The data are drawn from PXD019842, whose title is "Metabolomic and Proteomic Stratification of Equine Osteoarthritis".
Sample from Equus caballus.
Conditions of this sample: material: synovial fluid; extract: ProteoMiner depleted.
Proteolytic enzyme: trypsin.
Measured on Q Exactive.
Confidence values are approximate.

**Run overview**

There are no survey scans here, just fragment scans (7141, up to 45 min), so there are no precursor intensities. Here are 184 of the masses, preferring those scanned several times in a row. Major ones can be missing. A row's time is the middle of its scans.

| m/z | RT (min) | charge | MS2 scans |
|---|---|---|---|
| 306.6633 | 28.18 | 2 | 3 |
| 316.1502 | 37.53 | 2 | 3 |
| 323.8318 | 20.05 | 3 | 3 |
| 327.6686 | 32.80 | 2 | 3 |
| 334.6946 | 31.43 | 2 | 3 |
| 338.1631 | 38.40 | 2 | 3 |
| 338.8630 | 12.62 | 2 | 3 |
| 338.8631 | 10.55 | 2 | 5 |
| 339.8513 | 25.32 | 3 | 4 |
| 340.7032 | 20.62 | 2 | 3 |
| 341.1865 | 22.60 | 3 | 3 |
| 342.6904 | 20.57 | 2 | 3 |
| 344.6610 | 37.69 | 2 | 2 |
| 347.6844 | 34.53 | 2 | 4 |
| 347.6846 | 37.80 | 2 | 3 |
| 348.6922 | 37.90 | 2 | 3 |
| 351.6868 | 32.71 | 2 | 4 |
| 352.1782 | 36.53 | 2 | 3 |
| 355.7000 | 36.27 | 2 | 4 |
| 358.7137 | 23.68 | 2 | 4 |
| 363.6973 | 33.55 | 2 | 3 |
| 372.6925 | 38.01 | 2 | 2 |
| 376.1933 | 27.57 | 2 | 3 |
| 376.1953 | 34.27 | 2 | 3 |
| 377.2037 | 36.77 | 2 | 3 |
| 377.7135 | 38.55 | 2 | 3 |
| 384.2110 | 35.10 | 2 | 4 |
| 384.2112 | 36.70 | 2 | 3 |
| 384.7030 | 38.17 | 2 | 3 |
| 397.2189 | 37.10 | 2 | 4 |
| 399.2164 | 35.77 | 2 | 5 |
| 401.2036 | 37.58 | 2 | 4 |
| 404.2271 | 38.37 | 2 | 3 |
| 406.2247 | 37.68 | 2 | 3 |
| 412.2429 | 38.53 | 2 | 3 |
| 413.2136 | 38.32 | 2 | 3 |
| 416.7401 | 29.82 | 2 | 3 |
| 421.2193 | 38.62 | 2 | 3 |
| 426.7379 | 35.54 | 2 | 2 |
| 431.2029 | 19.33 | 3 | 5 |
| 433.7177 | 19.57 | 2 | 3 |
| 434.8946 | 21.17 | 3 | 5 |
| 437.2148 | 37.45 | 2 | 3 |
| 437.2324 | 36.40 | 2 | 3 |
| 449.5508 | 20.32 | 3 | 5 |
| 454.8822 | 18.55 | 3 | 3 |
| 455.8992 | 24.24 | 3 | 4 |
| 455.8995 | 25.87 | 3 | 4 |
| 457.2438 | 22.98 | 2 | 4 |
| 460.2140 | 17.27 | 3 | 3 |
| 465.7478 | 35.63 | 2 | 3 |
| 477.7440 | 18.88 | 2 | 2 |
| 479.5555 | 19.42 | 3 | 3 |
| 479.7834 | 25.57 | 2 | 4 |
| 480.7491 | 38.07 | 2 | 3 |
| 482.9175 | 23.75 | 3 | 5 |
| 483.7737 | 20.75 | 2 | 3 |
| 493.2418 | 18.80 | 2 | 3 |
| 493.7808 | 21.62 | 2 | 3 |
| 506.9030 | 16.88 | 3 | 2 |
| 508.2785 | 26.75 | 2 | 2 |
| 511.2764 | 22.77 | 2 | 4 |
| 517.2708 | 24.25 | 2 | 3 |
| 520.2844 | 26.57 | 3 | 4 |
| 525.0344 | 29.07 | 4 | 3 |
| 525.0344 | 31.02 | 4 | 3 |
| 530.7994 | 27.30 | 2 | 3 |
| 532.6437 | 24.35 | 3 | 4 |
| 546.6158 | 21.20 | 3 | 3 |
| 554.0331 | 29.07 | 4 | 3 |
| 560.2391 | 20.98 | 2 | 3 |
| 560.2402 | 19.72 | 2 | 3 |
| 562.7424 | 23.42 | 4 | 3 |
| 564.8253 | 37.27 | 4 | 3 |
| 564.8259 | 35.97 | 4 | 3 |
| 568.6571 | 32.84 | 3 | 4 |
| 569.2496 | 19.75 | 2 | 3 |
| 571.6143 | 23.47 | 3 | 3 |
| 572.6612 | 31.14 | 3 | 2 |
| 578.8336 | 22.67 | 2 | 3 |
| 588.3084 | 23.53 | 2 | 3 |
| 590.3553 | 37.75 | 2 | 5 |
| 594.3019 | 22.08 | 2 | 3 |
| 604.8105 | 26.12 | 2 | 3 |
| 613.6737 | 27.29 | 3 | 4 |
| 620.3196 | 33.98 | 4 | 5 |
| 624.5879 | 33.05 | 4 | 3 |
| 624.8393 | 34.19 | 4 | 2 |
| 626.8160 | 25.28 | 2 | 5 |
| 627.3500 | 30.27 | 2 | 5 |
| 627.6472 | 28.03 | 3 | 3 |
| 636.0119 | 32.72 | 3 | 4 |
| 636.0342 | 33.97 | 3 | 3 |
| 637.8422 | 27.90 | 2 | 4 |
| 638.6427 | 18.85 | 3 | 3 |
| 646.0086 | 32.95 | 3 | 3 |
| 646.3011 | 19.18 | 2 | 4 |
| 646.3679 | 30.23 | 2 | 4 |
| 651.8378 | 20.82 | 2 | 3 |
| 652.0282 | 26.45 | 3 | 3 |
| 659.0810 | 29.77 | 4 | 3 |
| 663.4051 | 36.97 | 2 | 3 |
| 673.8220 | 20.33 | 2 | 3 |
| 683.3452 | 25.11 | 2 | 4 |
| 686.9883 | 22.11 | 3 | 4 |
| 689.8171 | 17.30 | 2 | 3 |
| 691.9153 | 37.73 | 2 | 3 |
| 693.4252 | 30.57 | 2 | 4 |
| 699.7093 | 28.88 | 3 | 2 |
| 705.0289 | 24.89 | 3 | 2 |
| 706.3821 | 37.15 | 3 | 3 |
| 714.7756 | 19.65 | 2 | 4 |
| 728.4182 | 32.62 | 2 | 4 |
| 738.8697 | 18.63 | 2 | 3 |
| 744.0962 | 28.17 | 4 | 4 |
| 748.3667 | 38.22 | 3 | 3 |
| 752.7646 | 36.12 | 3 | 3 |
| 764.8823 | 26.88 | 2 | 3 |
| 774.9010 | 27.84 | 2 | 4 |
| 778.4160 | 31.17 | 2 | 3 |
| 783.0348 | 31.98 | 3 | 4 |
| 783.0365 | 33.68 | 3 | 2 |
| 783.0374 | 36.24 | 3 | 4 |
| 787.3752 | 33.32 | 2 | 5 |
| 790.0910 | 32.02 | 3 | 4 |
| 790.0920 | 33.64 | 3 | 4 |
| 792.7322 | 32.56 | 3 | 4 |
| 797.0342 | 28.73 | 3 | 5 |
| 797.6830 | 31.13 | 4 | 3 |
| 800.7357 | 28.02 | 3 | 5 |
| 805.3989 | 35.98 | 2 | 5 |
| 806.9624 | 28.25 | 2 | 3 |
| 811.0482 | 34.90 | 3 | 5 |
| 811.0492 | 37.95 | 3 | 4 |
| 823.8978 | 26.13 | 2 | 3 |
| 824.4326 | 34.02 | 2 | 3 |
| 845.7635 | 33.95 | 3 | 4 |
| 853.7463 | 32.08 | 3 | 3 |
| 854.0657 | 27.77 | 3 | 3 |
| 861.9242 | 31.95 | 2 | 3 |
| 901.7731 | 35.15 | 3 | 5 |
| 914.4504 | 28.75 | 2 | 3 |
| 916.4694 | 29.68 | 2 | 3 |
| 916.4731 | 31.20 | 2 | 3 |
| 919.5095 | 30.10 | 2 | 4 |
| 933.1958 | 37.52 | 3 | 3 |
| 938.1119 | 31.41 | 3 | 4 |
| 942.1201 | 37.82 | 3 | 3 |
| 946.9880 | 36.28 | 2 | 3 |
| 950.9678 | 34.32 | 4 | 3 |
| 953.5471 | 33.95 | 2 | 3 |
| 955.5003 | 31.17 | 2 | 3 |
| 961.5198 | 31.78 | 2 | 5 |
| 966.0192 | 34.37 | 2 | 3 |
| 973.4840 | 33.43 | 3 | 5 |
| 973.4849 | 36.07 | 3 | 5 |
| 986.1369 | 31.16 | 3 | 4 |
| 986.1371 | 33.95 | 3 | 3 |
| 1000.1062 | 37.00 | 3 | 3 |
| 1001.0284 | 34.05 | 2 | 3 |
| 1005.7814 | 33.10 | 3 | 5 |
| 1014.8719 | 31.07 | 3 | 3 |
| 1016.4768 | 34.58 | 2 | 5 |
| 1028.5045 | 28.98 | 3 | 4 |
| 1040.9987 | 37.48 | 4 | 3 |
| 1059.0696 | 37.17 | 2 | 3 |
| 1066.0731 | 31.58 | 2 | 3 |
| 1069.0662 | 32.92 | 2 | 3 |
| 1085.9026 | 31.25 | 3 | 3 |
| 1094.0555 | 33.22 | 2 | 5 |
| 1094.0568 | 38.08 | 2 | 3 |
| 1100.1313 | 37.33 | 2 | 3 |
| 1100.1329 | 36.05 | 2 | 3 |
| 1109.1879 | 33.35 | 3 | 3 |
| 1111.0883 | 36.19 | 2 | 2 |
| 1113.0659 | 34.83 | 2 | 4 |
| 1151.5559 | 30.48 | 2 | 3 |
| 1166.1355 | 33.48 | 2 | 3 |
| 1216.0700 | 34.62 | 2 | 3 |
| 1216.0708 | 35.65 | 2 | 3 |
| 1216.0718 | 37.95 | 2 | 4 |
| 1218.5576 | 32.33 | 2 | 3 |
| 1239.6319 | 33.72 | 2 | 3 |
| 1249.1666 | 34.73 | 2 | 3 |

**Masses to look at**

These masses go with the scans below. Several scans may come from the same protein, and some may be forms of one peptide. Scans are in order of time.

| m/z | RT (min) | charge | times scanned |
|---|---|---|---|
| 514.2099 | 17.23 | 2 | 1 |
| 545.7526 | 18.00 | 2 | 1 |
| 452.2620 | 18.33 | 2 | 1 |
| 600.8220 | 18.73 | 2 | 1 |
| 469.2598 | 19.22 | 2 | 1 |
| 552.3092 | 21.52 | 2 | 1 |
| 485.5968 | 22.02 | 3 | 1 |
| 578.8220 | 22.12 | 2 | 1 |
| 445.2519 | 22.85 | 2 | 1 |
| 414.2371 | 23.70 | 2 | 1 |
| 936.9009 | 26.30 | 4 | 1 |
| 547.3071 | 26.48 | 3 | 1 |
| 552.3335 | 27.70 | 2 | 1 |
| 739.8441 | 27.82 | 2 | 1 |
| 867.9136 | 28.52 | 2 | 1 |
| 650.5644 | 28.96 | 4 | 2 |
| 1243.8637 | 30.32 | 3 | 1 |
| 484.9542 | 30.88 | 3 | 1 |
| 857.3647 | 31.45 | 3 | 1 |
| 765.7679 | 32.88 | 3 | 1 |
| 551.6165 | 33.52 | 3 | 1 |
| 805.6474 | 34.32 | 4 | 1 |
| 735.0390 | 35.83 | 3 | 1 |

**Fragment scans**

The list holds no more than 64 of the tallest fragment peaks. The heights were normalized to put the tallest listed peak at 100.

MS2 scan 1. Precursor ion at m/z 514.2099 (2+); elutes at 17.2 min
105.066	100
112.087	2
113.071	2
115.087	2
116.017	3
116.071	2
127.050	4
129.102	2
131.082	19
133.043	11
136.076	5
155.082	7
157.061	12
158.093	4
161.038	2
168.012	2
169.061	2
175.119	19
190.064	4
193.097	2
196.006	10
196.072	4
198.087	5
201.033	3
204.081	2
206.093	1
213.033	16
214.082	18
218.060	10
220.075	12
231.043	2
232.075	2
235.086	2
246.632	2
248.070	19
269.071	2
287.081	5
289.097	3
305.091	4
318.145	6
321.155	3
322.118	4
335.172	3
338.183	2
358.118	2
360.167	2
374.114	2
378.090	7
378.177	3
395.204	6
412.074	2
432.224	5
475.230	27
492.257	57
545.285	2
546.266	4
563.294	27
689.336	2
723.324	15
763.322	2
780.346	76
Ranked matches:
- SC(cam)GC(cam)APGYR (0.99)
Matched peaks: 112.087: imm(R-NH3), 133.043: imm(C(cam)), 136.076: imm(Y), 155.082: internal-PG, 158.093: y1-NH3, 175.119: y1, 190.064: internal-C(cam)G-CO, 204.081: internal-C(cam)A-CO, 218.060: internal-C(cam)G, 220.075: a2, 232.075: internal-C(cam)A, 246.632: y4++, 248.070: b2, 287.081: b3-H2O, 289.097: internal-GC(cam)A, 305.091: b3, 318.145: internal-PGY, 321.155: y2-NH3, 338.183: y2, 378.090: internal-C(cam)GC(cam), 378.177: y3-NH3, 395.204: y3, 475.230: y4-NH3, 492.257: y4, 546.266: y5-NH3, 563.294: y5, 723.324: y6, 763.322: y7-NH3, 780.346: y7

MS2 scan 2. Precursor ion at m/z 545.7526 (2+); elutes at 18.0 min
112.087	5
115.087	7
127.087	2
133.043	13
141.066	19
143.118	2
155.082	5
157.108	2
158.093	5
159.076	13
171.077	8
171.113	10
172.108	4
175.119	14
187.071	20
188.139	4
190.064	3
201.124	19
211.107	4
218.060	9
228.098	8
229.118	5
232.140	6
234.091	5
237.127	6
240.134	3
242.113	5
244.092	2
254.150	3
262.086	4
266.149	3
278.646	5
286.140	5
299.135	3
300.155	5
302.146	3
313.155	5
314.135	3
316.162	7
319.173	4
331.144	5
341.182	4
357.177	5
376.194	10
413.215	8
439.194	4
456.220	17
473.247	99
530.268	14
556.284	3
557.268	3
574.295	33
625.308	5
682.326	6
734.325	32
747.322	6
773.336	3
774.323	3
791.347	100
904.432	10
Ranked matches:
- ADIGC(cam)TPGSGR (0.99)
Matched peaks: 112.087: imm(R-NH3), 127.087: internal-PG-CO, 133.043: imm(C(cam)), 143.118: internal-IG-CO, 155.082: internal-PG, 157.108: y1-H2O, 158.093: y1-NH3, 159.076: a2, 171.113: internal-IG, 175.119: y1, 187.071: b2, 190.064: internal-GC(cam)-CO, 201.124: internal-DI-CO, 218.060: internal-GC(cam), 229.118: internal-DI, 232.140: y2, 234.091: internal-C(cam)T-CO, 237.127: y5++, 242.113: internal-PGS, 262.086: internal-C(cam)T, 278.646: y6-H2O++, 286.140: internal-DIG, 299.135: internal-PGSG, 300.155: b3, 302.146: y3-NH3, 319.173: y3, 331.144: internal-IGC(cam), 357.177: b4, 376.194: y4, 456.220: y5-NH3, 473.247: y5, 556.284: y6-H2O, 557.268: y6-NH3, 574.295: y6, 734.325: y7, 773.336: y8-H2O, 774.323: y8-NH3, 791.347: y8, 904.432: y9

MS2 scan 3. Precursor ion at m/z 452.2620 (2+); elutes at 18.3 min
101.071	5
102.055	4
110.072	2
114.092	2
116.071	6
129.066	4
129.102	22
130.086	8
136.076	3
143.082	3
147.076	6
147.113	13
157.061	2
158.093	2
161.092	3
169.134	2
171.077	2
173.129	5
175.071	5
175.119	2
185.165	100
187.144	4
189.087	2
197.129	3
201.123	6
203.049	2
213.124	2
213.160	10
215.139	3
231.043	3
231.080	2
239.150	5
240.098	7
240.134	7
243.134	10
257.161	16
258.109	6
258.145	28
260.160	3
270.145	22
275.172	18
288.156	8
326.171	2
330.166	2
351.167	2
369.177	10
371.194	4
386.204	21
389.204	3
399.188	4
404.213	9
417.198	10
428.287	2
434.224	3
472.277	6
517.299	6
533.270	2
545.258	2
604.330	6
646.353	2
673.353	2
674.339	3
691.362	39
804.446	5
Ranked matches:
- VISSIEQK (0.99)
Matched peaks: 101.071: imm(Q), 102.055: imm(E), 129.102: y1-H2O, 130.086: y1-NH3, 147.076: internal-SS-CO, 147.113: y1, 157.061: internal-SS-H2O, 173.129: internal-IS-CO, 175.071: internal-SS, 185.165: a2, 201.123: internal-IS, 213.160: b2, 215.139: internal-IE-CO, 240.098: internal-EQ-H2O, 243.134: internal-IE, 257.161: y2-H2O, 258.109: internal-EQ, 258.145: y2-NH3, 270.145: internal-ISS-H2O, 275.172: y2, 288.156: internal-ISS, 330.166: internal-SIE, 371.194: internal-IEQ, 386.204: y3-H2O, 404.213: y3, 417.198: internal-SSIE, 517.299: y4, 604.330: y5, 673.353: y6-H2O, 674.339: y6-NH3, 691.362: y6, 804.446: y7

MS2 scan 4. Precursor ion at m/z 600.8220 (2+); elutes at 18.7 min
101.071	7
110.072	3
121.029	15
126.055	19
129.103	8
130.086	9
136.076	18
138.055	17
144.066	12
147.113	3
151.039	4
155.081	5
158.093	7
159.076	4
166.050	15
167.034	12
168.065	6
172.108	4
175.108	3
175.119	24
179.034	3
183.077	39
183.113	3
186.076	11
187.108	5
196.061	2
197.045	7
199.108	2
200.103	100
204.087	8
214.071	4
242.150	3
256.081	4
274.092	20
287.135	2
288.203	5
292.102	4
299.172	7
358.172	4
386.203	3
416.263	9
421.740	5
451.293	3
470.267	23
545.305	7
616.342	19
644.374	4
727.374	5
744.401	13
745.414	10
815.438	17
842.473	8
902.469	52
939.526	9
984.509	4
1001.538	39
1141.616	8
Ranked matches:
- AQVSAQAEQLR (0.99)
Matched peaks: 101.071: imm(Q), 158.093: y1-NH3, 159.076: internal-SA, 172.108: a2, 175.119: y1, 183.077: b2-NH3, 187.108: internal-VS, 200.103: b2, 242.150: internal-QL, 287.135: internal-SAQ, 288.203: y2, 299.172: b3, 358.172: internal-SAQA, 386.203: b4, 416.263: y3, 545.305: y4, 616.342: y5, 727.374: y6-NH3, 744.401: y6, 815.438: y7, 902.469: y8, 984.509: y9-NH3, 1001.538: y9

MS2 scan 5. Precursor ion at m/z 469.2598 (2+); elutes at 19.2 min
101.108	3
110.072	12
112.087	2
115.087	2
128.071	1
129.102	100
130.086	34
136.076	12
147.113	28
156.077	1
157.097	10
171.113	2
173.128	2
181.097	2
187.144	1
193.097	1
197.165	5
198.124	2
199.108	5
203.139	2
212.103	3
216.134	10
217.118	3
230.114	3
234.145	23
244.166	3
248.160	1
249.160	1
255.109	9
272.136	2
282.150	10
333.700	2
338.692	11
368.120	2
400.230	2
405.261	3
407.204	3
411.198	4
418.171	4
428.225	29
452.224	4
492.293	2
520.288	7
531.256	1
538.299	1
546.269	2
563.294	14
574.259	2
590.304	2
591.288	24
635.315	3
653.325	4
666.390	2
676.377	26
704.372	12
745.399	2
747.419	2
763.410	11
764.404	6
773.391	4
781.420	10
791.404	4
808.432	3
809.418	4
Ranked matches:
- GVDRYISK (0.99)
Matched peaks: 101.108: imm(K), 112.087: imm(R-NH3), 129.102: a2, 130.086: y1-NH3, 136.076: imm(Y), 147.113: y1, 157.097: b2, 216.134: y2-H2O, 217.118: y2-NH3, 234.145: y2, 272.136: internal-DR, 333.700: y5++, 400.230: a4, 411.198: b4-NH3, 428.225: b4, 520.288: internal-RYIS, 563.294: a5, 574.259: b5-NH3, 591.288: b5, 666.390: y5, 676.377: a6, 704.372: b6, 763.410: y6-H2O, 773.391: b7-H2O, 781.420: y6, 791.404: b7

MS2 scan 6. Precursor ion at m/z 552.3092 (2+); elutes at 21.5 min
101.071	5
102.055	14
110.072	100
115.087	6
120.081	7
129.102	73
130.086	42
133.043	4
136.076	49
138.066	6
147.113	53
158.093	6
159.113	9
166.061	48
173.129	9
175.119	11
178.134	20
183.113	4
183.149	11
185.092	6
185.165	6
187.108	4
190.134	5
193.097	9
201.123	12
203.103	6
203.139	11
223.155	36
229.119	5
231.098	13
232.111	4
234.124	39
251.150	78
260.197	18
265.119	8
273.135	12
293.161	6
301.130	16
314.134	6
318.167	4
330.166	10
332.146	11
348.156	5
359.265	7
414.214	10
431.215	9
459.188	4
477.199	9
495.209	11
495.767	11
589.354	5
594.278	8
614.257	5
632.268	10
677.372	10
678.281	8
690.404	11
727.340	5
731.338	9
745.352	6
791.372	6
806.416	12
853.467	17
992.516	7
Ranked matches:
- LHYTTEVIK (0.99)
Matched peaks: 102.055: imm(E), 110.072: imm(H), 129.102: y1-H2O, 130.086: y1-NH3, 136.076: imm(Y), 147.113: y1, 185.092: internal-TT-H2O, 201.123: internal-EV-CO, 203.103: internal-TT, 223.155: a2, 229.119: internal-EV, 231.098: internal-TE, 251.150: b2, 260.197: y2, 265.119: internal-YT, 273.135: internal-HY-CO, 301.130: internal-HY, 314.134: internal-TTE-H2O, 330.166: internal-TEV, 332.146: internal-TTE, 359.265: y3, 414.214: b3, 431.215: internal-TTEV, 495.209: internal-YTTE, 495.767: y8++, 589.354: y5, 690.404: y6, 727.340: b6-H2O, 745.352: b6, 853.467: y7

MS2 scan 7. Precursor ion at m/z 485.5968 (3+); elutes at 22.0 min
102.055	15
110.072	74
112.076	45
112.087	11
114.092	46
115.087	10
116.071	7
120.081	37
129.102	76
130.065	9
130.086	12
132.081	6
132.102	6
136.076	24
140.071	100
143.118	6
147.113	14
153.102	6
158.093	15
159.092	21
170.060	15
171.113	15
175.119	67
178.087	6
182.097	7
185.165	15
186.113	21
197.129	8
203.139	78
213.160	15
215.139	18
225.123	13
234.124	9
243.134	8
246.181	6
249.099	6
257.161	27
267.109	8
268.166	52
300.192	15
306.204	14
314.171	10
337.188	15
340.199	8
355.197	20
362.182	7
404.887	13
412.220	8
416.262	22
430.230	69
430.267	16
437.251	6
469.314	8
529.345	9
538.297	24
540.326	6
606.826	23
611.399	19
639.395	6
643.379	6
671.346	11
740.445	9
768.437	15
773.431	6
Ranked matches:
- LEHSRDTSLGLAR (0.99)
Matched peaks: 102.055: imm(E), 110.072: imm(H), 112.087: imm(R-NH3), 158.093: y1-NH3, 175.119: y1, 215.139: a2, 225.123: b2-H2O, 243.134: b2, 362.182: b3-H2O, 404.887: y11+++, 416.262: y4, 529.345: y5, 538.297: y10++, 606.826: y11++, 671.346: y12++

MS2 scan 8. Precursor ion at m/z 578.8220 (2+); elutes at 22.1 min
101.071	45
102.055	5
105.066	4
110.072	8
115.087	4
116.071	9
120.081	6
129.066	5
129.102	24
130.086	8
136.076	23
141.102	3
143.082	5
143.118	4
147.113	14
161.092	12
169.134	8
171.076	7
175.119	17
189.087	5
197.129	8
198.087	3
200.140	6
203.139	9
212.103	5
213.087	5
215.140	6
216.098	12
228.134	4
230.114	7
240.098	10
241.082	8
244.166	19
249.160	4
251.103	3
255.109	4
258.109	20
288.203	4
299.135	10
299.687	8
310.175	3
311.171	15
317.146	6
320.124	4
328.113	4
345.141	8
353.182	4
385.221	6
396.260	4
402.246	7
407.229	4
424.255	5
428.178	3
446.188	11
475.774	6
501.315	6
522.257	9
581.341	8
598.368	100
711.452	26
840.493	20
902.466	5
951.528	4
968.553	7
Ranked matches:
- TSQEIPVNIR (0.99)
Matched peaks: 101.071: imm(Q), 102.055: imm(E), 161.092: a2, 169.134: internal-PV-CO, 171.076: b2-H2O, 175.119: y1, 189.087: b2, 197.129: internal-PV, 198.087: internal-SQ-H2O, 200.140: internal-NI-CO, 216.098: internal-SQ, 228.134: internal-NI, 230.114: internal-QE-CO, 240.098: internal-QE-H2O, 258.109: internal-QE, 288.203: y2, 299.135: b3-H2O, 299.687: y5++, 311.171: internal-PVN, 317.146: b3, 345.141: internal-SQE, 385.221: y3-NH3, 402.246: y3, 424.255: internal-IPVN, 428.178: b4-H2O, 446.188: b4, 475.774: y8-H2O++, 501.315: y4, 581.341: y5-NH3, 598.368: y5, 711.452: y6, 840.493: y7, 951.528: y8-NH3, 968.553: y8

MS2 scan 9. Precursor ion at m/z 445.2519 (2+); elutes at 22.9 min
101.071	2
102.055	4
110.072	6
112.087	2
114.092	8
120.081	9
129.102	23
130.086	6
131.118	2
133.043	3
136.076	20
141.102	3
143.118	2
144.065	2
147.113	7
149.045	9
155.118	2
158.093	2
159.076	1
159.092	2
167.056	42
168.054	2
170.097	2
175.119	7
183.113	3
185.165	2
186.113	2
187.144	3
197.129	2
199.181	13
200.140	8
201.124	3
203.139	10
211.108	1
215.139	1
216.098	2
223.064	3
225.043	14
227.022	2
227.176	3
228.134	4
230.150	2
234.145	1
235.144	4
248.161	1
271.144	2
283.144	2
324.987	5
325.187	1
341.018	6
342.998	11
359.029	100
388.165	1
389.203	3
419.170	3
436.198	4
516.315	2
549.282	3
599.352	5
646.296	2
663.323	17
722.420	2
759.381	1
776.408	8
Ranked matches:
- ILNLC(cam)TR (0.90)
Matched peaks: 112.087: imm(R-NH3), 133.043: imm(C(cam)), 158.093: y1-NH3, 175.119: y1, 199.181: a2, 227.176: b2, 419.170: y3-NH3, 436.198: y3, 549.282: y4, 646.296: y5-NH3, 663.323: y5, 759.381: y6-NH3, 776.408: y6

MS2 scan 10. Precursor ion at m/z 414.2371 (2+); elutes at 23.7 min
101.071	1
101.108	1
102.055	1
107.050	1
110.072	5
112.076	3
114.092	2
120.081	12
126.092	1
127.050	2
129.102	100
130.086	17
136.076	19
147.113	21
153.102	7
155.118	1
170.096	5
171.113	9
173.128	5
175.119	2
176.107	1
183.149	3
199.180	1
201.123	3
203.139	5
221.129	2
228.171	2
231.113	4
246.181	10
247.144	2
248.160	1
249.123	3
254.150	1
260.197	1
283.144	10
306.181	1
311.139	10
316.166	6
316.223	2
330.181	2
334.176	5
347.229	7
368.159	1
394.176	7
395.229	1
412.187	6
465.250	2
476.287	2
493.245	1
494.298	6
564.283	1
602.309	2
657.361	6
Ranked matches:
- LGYFSLK (0.99)
Matched peaks: 101.108: imm(K), 120.081: imm(F), 129.102: y1-H2O, 130.086: y1-NH3, 136.076: imm(Y), 147.113: y1, 153.102: b2-H2O, 171.113: b2, 260.197: y2, 306.181: a3, 316.166: b3-H2O, 334.176: b3, 347.229: y3, 368.159: internal-GYF, 476.287: y4-H2O, 494.298: y4, 657.361: y5

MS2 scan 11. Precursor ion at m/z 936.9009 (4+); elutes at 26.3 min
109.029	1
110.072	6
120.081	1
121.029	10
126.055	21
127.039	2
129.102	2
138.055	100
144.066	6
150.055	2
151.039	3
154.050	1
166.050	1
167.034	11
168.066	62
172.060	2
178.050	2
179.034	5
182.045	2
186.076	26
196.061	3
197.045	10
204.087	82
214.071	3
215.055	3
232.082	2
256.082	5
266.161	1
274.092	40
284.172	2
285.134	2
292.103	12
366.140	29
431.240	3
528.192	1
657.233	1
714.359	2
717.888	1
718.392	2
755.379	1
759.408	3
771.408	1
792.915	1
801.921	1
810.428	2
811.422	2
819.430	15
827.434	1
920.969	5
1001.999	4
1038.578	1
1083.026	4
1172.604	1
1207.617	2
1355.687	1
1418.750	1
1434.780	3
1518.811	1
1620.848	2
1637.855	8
Ranked matches: unassigned

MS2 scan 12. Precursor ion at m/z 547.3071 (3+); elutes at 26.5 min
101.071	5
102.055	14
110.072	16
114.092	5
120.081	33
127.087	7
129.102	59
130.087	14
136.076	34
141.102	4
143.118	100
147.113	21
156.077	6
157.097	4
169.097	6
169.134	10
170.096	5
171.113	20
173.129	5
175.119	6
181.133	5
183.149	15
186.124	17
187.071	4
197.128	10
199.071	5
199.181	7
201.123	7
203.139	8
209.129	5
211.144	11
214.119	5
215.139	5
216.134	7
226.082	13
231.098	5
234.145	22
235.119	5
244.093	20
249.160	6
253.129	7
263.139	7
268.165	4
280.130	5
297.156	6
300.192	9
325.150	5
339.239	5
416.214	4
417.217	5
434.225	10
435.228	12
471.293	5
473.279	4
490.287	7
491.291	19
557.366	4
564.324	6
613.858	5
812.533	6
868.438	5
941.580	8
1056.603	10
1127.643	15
Ranked matches:
- GIENVADEVRPLISK (0.99)
Matched peaks: 102.055: imm(E), 129.102: y1-H2O, 130.087: y1-NH3, 143.118: a2, 147.113: y1, 171.113: b2, 216.134: y2-H2O, 234.145: y2, 471.293: y8++, 557.366: y5, 564.324: y10++, 613.858: y11++, 812.533: y7, 941.580: y8, 1056.603: y9, 1127.643: y10

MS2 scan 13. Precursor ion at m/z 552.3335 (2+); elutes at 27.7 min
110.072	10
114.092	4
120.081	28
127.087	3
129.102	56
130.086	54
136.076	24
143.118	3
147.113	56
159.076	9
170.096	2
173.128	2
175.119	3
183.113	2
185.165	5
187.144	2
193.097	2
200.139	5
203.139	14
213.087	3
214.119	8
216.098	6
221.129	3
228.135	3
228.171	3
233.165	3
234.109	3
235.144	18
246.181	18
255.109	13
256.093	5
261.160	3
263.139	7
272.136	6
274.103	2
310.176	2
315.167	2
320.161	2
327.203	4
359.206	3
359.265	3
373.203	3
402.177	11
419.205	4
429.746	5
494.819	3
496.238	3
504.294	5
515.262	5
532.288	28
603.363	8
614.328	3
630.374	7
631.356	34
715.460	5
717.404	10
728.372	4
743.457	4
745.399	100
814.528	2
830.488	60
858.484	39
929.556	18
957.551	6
Ranked matches:
- DRFLVNLVK (0.99)
Matched peaks: 120.081: imm(F), 129.102: y1-H2O, 130.086: y1-NH3, 147.113: y1, 200.139: internal-NL-CO, 214.119: internal-VN, 228.135: internal-NL, 228.171: y2-H2O, 233.165: internal-FL-CO, 246.181: y2, 255.109: b2-NH3, 261.160: internal-FL, 272.136: b2, 327.203: internal-LVN, 359.265: y3, 373.203: b6++, 402.177: b3-NH3, 419.205: b3, 429.746: b7++, 494.819: y8++, 504.294: a4, 515.262: b4-NH3, 532.288: b4, 603.363: a5, 614.328: b5-NH3, 631.356: b5, 717.404: a6, 728.372: b6-NH3, 745.399: b6, 830.488: a7, 858.484: b7, 929.556: a8, 957.551: b8

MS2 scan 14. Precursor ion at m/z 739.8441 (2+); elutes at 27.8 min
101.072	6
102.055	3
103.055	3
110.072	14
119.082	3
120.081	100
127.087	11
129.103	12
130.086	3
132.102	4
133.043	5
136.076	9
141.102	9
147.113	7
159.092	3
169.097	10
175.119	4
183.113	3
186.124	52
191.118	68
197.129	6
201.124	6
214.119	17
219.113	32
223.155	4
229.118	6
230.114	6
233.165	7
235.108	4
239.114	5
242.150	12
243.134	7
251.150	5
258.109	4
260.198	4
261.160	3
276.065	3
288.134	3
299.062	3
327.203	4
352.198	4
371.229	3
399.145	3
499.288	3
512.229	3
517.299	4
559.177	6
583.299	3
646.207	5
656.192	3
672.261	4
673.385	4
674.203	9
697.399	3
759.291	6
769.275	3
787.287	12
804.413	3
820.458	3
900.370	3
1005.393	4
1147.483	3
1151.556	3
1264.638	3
Ranked matches:
- AFLDC(cam)C(cam)THITQL (0.45)
Matched peaks: 101.072: imm(Q), 110.072: imm(H), 120.081: imm(F), 132.102: y1, 133.043: imm(C(cam)), 191.118: a2, 201.124: internal-LD-CO, 219.113: b2, 223.155: internal-HI-CO, 229.118: internal-LD, 230.114: internal-TQ, 233.165: internal-FL-CO, 239.114: internal-TH, 242.150: y2-H2O, 243.134: y2-NH3, 251.150: internal-HI, 261.160: internal-FL, 276.065: internal-DC(cam), 352.198: internal-THI, 399.145: internal-C(cam)TH, 512.229: internal-C(cam)THI, 559.177: internal-C(cam)C(cam)TH, 1005.393: b8, 1147.483: y9

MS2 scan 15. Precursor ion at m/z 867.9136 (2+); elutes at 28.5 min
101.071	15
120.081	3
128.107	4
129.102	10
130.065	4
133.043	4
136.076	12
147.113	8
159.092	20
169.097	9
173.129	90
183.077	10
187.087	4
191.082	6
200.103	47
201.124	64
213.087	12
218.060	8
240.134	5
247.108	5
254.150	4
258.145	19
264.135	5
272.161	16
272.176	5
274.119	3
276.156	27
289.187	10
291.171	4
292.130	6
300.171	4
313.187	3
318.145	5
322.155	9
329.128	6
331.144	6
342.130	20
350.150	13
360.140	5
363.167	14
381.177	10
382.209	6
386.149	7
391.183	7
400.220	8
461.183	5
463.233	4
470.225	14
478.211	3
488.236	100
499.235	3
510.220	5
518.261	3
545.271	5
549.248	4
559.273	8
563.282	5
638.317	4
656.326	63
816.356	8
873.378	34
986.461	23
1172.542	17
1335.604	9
Ranked matches:
- SIAQYWLGC(cam)PAPDEK (0.99)
Matched peaks: 101.071: imm(Q), 129.102: y1-H2O, 133.043: imm(C(cam)), 136.076: imm(Y), 147.113: y1, 159.092: imm(W), 169.097: internal-PA, 173.129: a2, 200.103: internal-AQ, 201.124: b2, 213.087: internal-PD, 218.060: internal-GC(cam), 254.150: b3-H2O, 258.145: y2-H2O, 264.135: internal-QY-CO, 272.161: b3, 272.176: internal-WL-CO, 276.156: y2, 292.130: internal-QY, 300.171: internal-WL, 313.187: internal-IAQ, 322.155: internal-YW-CO, 329.128: internal-C(cam)PA, 331.144: internal-LGC(cam), 342.130: internal-PDE, 350.150: internal-YW, 363.167: internal-AQY, 381.177: internal-PAPD, 382.209: b4-H2O, 386.149: internal-GC(cam)PA, 391.183: y3, 400.220: b4, 463.233: internal-YWL, 470.225: y4-H2O, 478.211: internal-QYW, 488.236: y4, 510.220: internal-PAPDE, 545.271: b5-H2O, 549.248: internal-AQYW, 559.273: y5, 563.282: b5, 638.317: y6-H2O, 656.326: y6, 816.356: y7, 873.378: y8, 986.461: y9, 1172.542: y10, 1335.604: y11

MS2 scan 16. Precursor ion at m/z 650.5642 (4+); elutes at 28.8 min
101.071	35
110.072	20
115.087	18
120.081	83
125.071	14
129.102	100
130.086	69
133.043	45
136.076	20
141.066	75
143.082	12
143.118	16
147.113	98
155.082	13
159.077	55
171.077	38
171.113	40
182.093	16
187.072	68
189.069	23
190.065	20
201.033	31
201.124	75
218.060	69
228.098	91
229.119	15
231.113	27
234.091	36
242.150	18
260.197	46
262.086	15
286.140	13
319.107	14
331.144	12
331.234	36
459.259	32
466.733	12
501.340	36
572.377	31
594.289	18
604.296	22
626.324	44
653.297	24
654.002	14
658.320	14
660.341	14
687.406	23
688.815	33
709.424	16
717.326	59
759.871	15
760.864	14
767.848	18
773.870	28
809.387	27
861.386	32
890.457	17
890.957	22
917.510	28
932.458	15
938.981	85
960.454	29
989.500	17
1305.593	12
Ranked matches: none found

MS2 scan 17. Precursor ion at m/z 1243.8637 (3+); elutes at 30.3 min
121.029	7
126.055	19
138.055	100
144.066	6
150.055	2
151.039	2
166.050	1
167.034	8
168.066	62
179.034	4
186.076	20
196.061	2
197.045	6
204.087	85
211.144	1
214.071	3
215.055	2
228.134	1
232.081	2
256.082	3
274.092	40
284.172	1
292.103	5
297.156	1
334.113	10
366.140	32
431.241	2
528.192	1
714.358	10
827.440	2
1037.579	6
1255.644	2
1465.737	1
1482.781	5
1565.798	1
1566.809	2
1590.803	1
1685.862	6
Ranked matches:
- N(HexNAc5Hex4NeuAc2)LSMPLLPADFHK at M+1 (0.90)
Matched peaks: 138.055: ox HexNAc fragment, 144.066: ox HexNAc fragment, 168.066: ox HexNAc-2H2O, 186.076: ox HexNAc-H2O, 204.087: ox HexNAc, 211.144: internal-PL, 228.134: b2, 274.092: ox NeuAc-H2O, 284.172: y2, 292.103: ox NeuAc, 297.156: b3-H2O, 366.140: ox HexHexNAc, 431.241: y3, 528.192: ox Hex2HexNAc, 714.358: y6, 827.440: y7, 1037.579: y9, 1255.644: y11, 1482.781: Y0, 1685.862: Y1

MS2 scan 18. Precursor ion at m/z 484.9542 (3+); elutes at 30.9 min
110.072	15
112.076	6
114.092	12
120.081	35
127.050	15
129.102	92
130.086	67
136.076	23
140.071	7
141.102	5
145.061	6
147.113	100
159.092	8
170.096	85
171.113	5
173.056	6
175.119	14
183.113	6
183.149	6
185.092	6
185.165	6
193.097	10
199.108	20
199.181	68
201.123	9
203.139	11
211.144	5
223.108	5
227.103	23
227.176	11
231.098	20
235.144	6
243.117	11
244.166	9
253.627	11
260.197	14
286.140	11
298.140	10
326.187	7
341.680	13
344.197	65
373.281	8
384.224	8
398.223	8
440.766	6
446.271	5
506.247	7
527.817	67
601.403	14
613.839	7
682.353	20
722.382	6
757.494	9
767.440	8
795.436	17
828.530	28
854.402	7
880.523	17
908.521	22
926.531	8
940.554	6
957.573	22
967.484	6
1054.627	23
Ranked matches:
- ILGDPEALRDLLK (0.99)
Matched peaks: 129.102: y1-H2O, 130.086: y1-NH3, 147.113: y1, 199.181: a2, 227.176: b2, 260.197: y2, 286.140: internal-LGD, 298.140: internal-PEA, 373.281: y3, 527.817: y9++, 613.839: y11++, 682.353: internal-PEALRD, 757.494: y6, 828.530: y7, 940.554: y8-NH3, 957.573: y8, 1054.627: y9

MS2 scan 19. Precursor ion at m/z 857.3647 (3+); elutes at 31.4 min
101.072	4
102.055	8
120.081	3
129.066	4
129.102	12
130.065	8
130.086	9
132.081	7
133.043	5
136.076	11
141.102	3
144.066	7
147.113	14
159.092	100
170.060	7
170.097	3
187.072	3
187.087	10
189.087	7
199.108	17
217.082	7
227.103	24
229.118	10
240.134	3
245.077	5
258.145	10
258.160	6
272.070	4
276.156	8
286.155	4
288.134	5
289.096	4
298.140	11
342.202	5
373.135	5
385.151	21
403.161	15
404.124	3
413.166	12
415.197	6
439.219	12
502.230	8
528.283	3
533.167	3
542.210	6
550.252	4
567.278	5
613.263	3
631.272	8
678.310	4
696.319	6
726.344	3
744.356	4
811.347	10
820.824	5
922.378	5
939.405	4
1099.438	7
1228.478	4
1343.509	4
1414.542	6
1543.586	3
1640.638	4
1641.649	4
Ranked matches:
- DTWVELWPEADEC(cam)QDEQYEK (0.99)
Matched peaks: 101.072: imm(Q), 102.055: imm(E), 129.102: y1-H2O, 130.086: y1-NH3, 133.043: imm(C(cam)), 136.076: imm(Y), 147.113: y1, 159.092: imm(W), 187.072: internal-AD, 189.087: a2, 199.108: internal-PE-CO, 217.082: b2, 227.103: internal-PE, 229.118: internal-VE, 245.077: internal-DE, 258.145: y2-H2O, 258.160: internal-WV-CO, 276.156: y2, 286.155: internal-WV, 288.134: internal-TW, 289.096: internal-C(cam)Q, 298.140: internal-PEA, 342.202: internal-VEL, 373.135: internal-QDE, 385.151: b3-H2O, 403.161: b3, 404.124: internal-C(cam)QD, 413.166: internal-PEAD, 415.197: internal-WVE, 439.219: y3, 502.230: b4, 528.283: internal-WVEL, 533.167: internal-DEC(cam)Q, 542.210: internal-PEADE, 550.252: y4-NH3, 567.278: y4, 613.263: b5-H2O, 631.272: b5, 678.310: y5-H2O, 696.319: y5, 726.344: b6-H2O, 744.356: b6, 811.347: y6, 820.824: y13++, 922.378: y7-NH3, 939.405: y7, 1099.438: y8, 1228.478: y9, 1343.509: y10, 1414.542: y11, 1543.586: y12, 1640.638: y13, 1641.649: y13 isotope

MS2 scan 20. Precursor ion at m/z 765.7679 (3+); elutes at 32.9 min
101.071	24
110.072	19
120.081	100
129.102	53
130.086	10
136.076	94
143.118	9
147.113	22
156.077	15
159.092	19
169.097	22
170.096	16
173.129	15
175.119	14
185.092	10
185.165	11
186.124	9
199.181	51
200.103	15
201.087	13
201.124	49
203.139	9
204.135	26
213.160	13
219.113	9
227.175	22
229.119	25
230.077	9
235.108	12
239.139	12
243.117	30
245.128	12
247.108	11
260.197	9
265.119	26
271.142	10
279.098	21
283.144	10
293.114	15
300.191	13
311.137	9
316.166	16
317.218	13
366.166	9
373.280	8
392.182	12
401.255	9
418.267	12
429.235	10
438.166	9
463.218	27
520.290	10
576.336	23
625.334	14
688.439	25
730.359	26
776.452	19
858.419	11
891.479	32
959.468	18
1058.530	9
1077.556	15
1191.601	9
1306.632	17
Ranked matches:
- VLSALQTIQGLLVTQGGANGQAR (0.90)
Matched peaks: 101.071: imm(Q), 175.119: y1, 185.165: a2, 213.160: b2, 300.191: b3, 730.359: y8, 858.419: y9, 959.468: y10, 1058.530: y11

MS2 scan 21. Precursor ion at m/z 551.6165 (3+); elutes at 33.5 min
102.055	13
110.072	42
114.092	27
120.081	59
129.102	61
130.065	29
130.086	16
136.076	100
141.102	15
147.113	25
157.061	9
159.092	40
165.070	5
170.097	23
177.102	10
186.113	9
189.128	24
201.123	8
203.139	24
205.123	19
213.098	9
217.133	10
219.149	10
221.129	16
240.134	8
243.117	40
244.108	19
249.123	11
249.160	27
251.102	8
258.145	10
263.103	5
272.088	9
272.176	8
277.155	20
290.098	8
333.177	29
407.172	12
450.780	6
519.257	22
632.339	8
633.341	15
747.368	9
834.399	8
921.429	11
Ranked matches:
- YLIWGVSSDLWGEK (0.99)
Matched peaks: 102.055: imm(E), 129.102: y1-H2O, 130.086: y1-NH3, 136.076: imm(Y), 147.113: y1, 159.092: imm(W), 249.160: a2, 258.145: y2-H2O, 272.088: internal-SSD-H2O, 277.155: b2, 290.098: internal-SSD, 333.177: y3, 519.257: y4, 632.339: y5, 633.341: b5, 747.368: y6, 834.399: y7, 921.429: y8

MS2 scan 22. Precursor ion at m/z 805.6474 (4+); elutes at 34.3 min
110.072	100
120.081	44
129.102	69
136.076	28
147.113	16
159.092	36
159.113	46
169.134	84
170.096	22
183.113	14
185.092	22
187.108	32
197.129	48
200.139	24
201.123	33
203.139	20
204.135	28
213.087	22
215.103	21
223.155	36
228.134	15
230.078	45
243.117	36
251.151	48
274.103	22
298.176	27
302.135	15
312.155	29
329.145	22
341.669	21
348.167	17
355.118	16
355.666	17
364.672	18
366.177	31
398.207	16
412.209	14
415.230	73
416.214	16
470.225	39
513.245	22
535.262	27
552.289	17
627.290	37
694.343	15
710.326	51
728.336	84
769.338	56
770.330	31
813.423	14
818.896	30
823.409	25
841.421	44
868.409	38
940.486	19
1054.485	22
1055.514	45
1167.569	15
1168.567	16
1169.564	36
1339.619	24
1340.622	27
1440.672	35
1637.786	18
Ranked matches:
- HLDFNTLVDNISVDPVTGDLWVGC(cam)HPNGK (0.99)
Matched peaks: 110.072: imm(H), 120.081: imm(F), 129.102: y1-H2O, 147.113: y1, 159.092: imm(W), 169.134: internal-PV-CO, 183.113: internal-IS-H2O, 185.092: internal-DP-CO, 187.108: y2-NH3, 197.129: internal-PV, 200.139: internal-NI-CO, 201.123: internal-IS, 204.135: y2, 213.087: internal-DP, 215.103: internal-VD, 223.155: a2, 228.134: internal-NI, 230.078: internal-DN, 251.151: b2, 274.103: internal-TGD, 298.176: internal-PVT, 302.135: internal-SVD, 312.155: internal-VDP, 329.145: internal-VDN, 348.167: b3-H2O, 355.118: internal-GC(cam)H, 355.666: b6-H2O++, 364.672: b6++, 366.177: b3, 398.207: y4-NH3, 412.209: b7-H2O++, 415.230: y4, 470.225: internal-PVTGD, 513.245: b4, 535.262: y5-NH3, 552.289: y5, 627.290: b5, 710.326: b6-H2O, 728.336: b6, 769.338: y7, 813.423: a7, 818.896: y15++, 823.409: b7-H2O, 841.421: b7, 868.409: y8, 940.486: b8, 1054.485: y9, 1055.514: b9, 1167.569: y10, 1168.567: y10 isotope, 1169.564: b10, 1339.619: y12, 1340.622: y12 isotope, 1440.672: y13

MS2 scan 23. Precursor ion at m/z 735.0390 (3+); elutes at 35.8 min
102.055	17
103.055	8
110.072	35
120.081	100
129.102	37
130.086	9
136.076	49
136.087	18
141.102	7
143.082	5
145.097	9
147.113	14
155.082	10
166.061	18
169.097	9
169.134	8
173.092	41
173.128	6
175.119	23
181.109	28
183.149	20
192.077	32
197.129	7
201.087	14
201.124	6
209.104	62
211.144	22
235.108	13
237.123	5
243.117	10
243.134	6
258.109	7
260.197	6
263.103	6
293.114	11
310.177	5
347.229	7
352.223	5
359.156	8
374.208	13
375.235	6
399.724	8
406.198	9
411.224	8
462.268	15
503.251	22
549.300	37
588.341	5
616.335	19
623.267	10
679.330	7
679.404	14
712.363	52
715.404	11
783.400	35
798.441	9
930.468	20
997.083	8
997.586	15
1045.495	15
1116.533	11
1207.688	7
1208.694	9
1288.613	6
Ranked matches:
- AEPLYELVTAADFAYSSTVR (0.99)
Matched peaks: 102.055: imm(E), 120.081: imm(F), 136.076: imm(Y), 143.082: internal-AA, 173.092: a2, 173.128: internal-VT-CO, 175.119: y1, 183.149: internal-PL-CO, 201.087: b2, 201.124: internal-VT, 211.144: internal-PL, 235.108: internal-AY, 243.134: internal-EL, 258.109: internal-AAD, 263.103: internal-DF, 293.114: internal-YE, 359.156: internal-TAAD, 374.208: internal-PLY, 375.235: y3, 406.198: internal-LYE, 411.224: b4, 462.268: y4, 503.251: internal-EPLY, 549.300: y5, 616.335: internal-PLYEL, 712.363: y6, 715.404: internal-PLYELV, 783.400: y7, 930.468: y8, 1045.495: y9, 1116.533: y10, 1288.613: y12

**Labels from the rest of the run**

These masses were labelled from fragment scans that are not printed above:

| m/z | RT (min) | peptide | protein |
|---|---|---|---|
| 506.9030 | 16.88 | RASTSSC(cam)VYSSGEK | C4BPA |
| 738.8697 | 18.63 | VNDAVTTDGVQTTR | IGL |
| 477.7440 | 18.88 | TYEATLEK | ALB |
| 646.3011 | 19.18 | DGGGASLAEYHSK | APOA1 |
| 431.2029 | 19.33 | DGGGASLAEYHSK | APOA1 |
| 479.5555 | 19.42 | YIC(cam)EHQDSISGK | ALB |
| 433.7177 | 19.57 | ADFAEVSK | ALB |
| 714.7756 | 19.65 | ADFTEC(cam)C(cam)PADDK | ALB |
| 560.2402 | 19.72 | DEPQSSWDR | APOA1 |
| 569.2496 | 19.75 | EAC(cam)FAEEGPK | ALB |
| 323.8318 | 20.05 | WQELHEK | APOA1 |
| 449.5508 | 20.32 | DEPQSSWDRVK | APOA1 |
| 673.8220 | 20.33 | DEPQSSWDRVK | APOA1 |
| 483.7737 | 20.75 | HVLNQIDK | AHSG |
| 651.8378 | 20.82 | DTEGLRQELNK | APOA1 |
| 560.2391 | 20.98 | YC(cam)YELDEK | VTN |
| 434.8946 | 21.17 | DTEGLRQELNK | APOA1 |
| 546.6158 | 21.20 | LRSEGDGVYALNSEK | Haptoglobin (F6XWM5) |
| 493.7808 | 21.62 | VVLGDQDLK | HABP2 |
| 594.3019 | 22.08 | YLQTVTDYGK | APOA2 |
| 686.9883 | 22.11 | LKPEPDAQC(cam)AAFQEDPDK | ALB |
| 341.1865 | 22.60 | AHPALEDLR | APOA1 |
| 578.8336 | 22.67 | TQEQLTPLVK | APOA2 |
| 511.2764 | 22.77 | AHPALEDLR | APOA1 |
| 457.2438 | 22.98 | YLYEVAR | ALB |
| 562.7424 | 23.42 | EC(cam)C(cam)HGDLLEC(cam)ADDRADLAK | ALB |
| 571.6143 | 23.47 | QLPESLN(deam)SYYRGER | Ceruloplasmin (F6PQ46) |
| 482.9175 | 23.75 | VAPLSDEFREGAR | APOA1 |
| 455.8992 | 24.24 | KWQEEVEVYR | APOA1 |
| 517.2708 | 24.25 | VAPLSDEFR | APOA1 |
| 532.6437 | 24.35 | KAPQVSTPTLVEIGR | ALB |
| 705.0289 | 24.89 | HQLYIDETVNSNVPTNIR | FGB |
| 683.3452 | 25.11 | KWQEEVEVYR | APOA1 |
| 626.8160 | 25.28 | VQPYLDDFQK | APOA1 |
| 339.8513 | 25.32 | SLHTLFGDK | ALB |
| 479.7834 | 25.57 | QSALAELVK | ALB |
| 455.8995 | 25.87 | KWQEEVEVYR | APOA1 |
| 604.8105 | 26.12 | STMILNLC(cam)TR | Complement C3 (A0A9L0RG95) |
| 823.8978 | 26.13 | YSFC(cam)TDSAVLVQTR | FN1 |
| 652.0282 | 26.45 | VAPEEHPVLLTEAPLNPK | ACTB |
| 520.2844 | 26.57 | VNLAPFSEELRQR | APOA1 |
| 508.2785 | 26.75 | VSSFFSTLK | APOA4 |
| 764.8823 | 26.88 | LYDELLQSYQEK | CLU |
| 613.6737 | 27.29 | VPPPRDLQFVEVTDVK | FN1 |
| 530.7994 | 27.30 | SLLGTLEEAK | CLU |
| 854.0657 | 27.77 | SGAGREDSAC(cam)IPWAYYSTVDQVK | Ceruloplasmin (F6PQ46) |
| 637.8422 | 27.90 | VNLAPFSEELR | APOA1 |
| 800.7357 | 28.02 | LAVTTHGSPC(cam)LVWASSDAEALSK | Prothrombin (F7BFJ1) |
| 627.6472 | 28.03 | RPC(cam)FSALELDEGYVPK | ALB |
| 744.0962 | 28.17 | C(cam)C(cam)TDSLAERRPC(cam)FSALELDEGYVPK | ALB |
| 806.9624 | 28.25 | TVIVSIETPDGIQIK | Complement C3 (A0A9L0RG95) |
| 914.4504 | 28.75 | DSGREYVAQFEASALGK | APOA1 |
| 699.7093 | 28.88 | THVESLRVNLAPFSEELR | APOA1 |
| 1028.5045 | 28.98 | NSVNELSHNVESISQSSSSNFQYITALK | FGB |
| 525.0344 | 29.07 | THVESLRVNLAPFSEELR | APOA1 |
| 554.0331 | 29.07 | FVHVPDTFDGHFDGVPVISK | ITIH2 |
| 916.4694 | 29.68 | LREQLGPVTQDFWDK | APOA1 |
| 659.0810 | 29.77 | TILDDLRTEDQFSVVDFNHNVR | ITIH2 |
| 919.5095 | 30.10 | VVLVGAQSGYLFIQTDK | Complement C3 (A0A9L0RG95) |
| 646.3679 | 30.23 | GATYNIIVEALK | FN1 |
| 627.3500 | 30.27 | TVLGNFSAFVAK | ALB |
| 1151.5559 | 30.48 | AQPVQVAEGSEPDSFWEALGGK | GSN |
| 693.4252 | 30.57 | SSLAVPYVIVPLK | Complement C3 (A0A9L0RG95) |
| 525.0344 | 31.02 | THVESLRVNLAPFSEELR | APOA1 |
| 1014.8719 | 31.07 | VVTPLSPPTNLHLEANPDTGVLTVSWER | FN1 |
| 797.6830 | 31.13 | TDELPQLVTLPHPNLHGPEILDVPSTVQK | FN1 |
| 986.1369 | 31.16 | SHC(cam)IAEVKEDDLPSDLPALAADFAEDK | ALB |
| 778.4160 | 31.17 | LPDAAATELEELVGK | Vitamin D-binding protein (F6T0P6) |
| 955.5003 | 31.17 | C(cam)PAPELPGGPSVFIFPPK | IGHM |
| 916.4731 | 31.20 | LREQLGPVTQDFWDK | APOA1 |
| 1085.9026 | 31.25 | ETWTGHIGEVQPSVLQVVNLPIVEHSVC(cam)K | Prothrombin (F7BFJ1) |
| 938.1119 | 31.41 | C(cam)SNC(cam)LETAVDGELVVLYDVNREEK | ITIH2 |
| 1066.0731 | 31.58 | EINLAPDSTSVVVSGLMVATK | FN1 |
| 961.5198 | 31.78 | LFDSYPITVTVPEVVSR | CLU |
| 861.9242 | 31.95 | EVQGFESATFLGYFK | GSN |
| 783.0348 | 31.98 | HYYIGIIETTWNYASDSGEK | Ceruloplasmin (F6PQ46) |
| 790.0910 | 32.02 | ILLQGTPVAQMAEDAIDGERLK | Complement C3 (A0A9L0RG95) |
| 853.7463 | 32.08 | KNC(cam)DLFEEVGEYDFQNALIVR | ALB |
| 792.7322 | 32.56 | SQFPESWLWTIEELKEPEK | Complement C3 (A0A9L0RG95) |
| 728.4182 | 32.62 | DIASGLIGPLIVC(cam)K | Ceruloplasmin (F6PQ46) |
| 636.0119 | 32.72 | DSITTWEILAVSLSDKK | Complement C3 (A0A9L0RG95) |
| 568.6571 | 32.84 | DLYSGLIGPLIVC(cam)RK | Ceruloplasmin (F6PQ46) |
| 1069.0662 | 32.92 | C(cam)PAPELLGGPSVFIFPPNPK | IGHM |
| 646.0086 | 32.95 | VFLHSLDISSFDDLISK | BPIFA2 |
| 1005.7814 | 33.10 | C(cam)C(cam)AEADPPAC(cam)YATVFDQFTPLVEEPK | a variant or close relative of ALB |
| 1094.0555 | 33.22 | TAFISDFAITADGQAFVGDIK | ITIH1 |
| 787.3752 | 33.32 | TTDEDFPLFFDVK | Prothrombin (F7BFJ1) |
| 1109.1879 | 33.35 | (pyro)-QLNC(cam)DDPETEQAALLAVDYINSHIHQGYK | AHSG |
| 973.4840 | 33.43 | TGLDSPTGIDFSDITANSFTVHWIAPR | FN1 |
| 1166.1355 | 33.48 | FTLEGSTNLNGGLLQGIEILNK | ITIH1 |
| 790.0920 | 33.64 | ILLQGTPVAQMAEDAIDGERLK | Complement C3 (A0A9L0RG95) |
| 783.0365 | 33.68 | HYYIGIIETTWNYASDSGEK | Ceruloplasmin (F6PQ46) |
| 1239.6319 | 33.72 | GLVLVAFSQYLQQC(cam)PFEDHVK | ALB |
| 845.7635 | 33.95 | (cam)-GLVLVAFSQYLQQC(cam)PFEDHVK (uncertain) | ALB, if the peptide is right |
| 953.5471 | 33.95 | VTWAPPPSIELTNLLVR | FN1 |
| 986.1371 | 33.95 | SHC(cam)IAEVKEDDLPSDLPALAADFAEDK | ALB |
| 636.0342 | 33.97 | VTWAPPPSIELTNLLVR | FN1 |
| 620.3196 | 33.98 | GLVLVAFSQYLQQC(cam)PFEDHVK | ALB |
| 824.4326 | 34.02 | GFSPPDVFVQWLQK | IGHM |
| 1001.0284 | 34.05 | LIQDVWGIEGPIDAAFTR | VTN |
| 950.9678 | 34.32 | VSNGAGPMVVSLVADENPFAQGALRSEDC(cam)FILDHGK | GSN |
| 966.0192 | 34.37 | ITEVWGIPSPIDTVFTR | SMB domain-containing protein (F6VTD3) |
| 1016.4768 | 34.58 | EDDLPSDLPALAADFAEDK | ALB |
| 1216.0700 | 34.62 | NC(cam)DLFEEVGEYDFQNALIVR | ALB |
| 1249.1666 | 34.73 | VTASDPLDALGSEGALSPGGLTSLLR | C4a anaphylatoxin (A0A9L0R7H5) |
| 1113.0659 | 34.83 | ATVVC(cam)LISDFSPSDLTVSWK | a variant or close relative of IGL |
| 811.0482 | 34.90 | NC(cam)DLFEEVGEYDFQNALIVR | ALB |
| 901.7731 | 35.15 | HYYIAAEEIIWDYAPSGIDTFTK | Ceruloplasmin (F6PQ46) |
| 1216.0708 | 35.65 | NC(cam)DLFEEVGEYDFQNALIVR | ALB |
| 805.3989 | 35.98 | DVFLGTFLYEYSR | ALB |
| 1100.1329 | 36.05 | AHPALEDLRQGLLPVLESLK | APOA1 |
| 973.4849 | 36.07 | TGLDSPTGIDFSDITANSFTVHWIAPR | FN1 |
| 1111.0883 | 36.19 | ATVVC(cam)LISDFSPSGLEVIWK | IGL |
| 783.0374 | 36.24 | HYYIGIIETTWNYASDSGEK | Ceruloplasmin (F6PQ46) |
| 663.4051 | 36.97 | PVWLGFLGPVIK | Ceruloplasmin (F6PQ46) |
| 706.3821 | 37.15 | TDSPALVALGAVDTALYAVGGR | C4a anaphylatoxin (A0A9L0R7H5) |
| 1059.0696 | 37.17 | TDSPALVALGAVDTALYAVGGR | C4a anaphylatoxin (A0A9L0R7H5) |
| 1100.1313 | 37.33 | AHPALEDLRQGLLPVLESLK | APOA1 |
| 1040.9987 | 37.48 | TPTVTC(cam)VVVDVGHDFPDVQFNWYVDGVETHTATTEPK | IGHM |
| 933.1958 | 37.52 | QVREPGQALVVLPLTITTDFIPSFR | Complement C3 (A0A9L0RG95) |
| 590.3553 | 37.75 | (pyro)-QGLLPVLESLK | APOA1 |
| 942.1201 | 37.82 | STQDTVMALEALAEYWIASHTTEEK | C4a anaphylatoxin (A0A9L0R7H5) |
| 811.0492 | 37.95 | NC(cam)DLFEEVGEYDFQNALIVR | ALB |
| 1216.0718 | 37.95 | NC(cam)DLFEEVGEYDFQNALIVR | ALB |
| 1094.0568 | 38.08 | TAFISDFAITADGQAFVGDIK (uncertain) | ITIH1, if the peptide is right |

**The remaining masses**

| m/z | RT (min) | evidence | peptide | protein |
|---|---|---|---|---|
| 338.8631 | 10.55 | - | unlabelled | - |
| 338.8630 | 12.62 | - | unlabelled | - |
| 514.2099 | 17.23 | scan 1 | SC(cam)GC(cam)APGYR | PROC |
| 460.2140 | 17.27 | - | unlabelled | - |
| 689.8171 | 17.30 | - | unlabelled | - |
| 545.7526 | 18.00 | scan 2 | ADIGC(cam)TPGSGR | Complement C3 (A0A9L0RG95) |
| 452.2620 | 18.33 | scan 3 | VISSIEQK | YWHAB |
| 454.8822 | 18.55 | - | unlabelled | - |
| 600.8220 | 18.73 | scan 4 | AQVSAQAEQLR | APOA4 |
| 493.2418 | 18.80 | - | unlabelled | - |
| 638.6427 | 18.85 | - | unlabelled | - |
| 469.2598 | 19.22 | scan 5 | GVDRYISK | Complement C3 (A0A9L0RG95) |
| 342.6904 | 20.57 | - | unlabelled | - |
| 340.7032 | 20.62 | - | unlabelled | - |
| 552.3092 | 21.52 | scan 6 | LHYTTEVIK | C1R |
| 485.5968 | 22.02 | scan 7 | LEHSRDTSLGLAR | a variant or close relative of Complement C3 (A0A9L0RG95) |
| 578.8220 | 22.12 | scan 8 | TSQEIPVNIR | CNDP2 |
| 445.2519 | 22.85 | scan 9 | ILNLC(cam)TR | Complement C3 (A0A9L0RG95) |
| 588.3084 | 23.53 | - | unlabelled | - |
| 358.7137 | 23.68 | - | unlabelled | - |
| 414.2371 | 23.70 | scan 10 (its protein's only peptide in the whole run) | LGYFSLK | UBR4 (rests on one peptide) |
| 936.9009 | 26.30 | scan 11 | unlabelled | - |
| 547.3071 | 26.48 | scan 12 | GIENVADEVRPLISK | VCAN |
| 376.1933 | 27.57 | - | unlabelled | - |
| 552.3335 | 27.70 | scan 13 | DRFLVNLVK | AFM |
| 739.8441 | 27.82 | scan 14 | AFLDC(cam)C(cam)THITQL (only a guess) | Complement C3 (A0A9L0RG95), if the peptide is right |
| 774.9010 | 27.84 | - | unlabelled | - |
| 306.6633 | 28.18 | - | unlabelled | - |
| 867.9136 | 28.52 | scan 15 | SIAQYWLGC(cam)PAPDEK | VTN |
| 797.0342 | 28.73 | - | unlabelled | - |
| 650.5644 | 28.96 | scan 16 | unlabelled | - |
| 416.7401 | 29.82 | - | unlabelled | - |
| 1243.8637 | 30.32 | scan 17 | N(HexNAc5Hex4NeuAc2)LSMPLLPADFHK at M+1 | SERPIND1 |
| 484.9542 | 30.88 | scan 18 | ILGDPEALRDLLK | TGFBI |
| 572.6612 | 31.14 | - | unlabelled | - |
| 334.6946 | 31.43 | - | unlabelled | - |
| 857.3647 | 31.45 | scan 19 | DTWVELWPEADEC(cam)QDEQYEK | a variant or close relative of Complement C3 (A0A9L0RG95) |
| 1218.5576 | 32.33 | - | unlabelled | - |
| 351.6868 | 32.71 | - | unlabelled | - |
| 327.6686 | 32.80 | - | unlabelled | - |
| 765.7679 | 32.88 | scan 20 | VLSALQTIQGLLVTQGGANGQAR | AGT |
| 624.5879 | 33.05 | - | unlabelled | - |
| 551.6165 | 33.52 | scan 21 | YLIWGVSSDLWGEK | Complement C3 (A0A9L0RG95) |
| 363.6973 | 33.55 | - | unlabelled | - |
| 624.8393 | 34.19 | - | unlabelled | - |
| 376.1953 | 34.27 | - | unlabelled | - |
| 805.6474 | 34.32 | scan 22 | HLDFNTLVDNISVDPVTGDLWVGC(cam)HPNGK | PON1 |
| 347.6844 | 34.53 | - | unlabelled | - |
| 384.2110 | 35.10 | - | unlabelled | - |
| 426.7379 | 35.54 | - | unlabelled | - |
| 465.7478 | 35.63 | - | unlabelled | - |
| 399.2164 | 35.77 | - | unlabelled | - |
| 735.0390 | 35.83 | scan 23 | AEPLYELVTAADFAYSSTVR | C8B |
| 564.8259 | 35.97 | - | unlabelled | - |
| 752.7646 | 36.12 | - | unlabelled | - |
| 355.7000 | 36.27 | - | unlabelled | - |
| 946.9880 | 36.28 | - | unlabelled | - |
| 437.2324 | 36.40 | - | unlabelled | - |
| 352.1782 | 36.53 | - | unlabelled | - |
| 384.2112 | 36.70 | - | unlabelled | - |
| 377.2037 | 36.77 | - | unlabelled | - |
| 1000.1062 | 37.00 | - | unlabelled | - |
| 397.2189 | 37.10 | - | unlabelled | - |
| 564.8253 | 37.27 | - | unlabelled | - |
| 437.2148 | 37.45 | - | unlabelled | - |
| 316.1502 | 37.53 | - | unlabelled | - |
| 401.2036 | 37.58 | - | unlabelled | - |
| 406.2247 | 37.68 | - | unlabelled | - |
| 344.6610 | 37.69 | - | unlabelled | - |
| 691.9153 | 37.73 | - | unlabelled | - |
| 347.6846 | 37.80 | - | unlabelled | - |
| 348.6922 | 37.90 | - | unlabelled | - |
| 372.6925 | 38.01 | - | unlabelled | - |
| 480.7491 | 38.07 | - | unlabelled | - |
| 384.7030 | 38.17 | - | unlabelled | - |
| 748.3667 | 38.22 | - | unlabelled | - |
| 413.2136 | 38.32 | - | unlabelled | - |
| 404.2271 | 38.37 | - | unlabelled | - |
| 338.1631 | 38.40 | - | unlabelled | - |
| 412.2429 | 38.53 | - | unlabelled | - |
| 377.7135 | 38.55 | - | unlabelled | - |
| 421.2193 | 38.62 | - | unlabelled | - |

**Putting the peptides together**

- Scans 2, 5, 7, 9, 19 and 21: 6 peptides of Complement C3 (C3, A0A9L0RG95) or of its close relatives. Scan 14 may belong here too.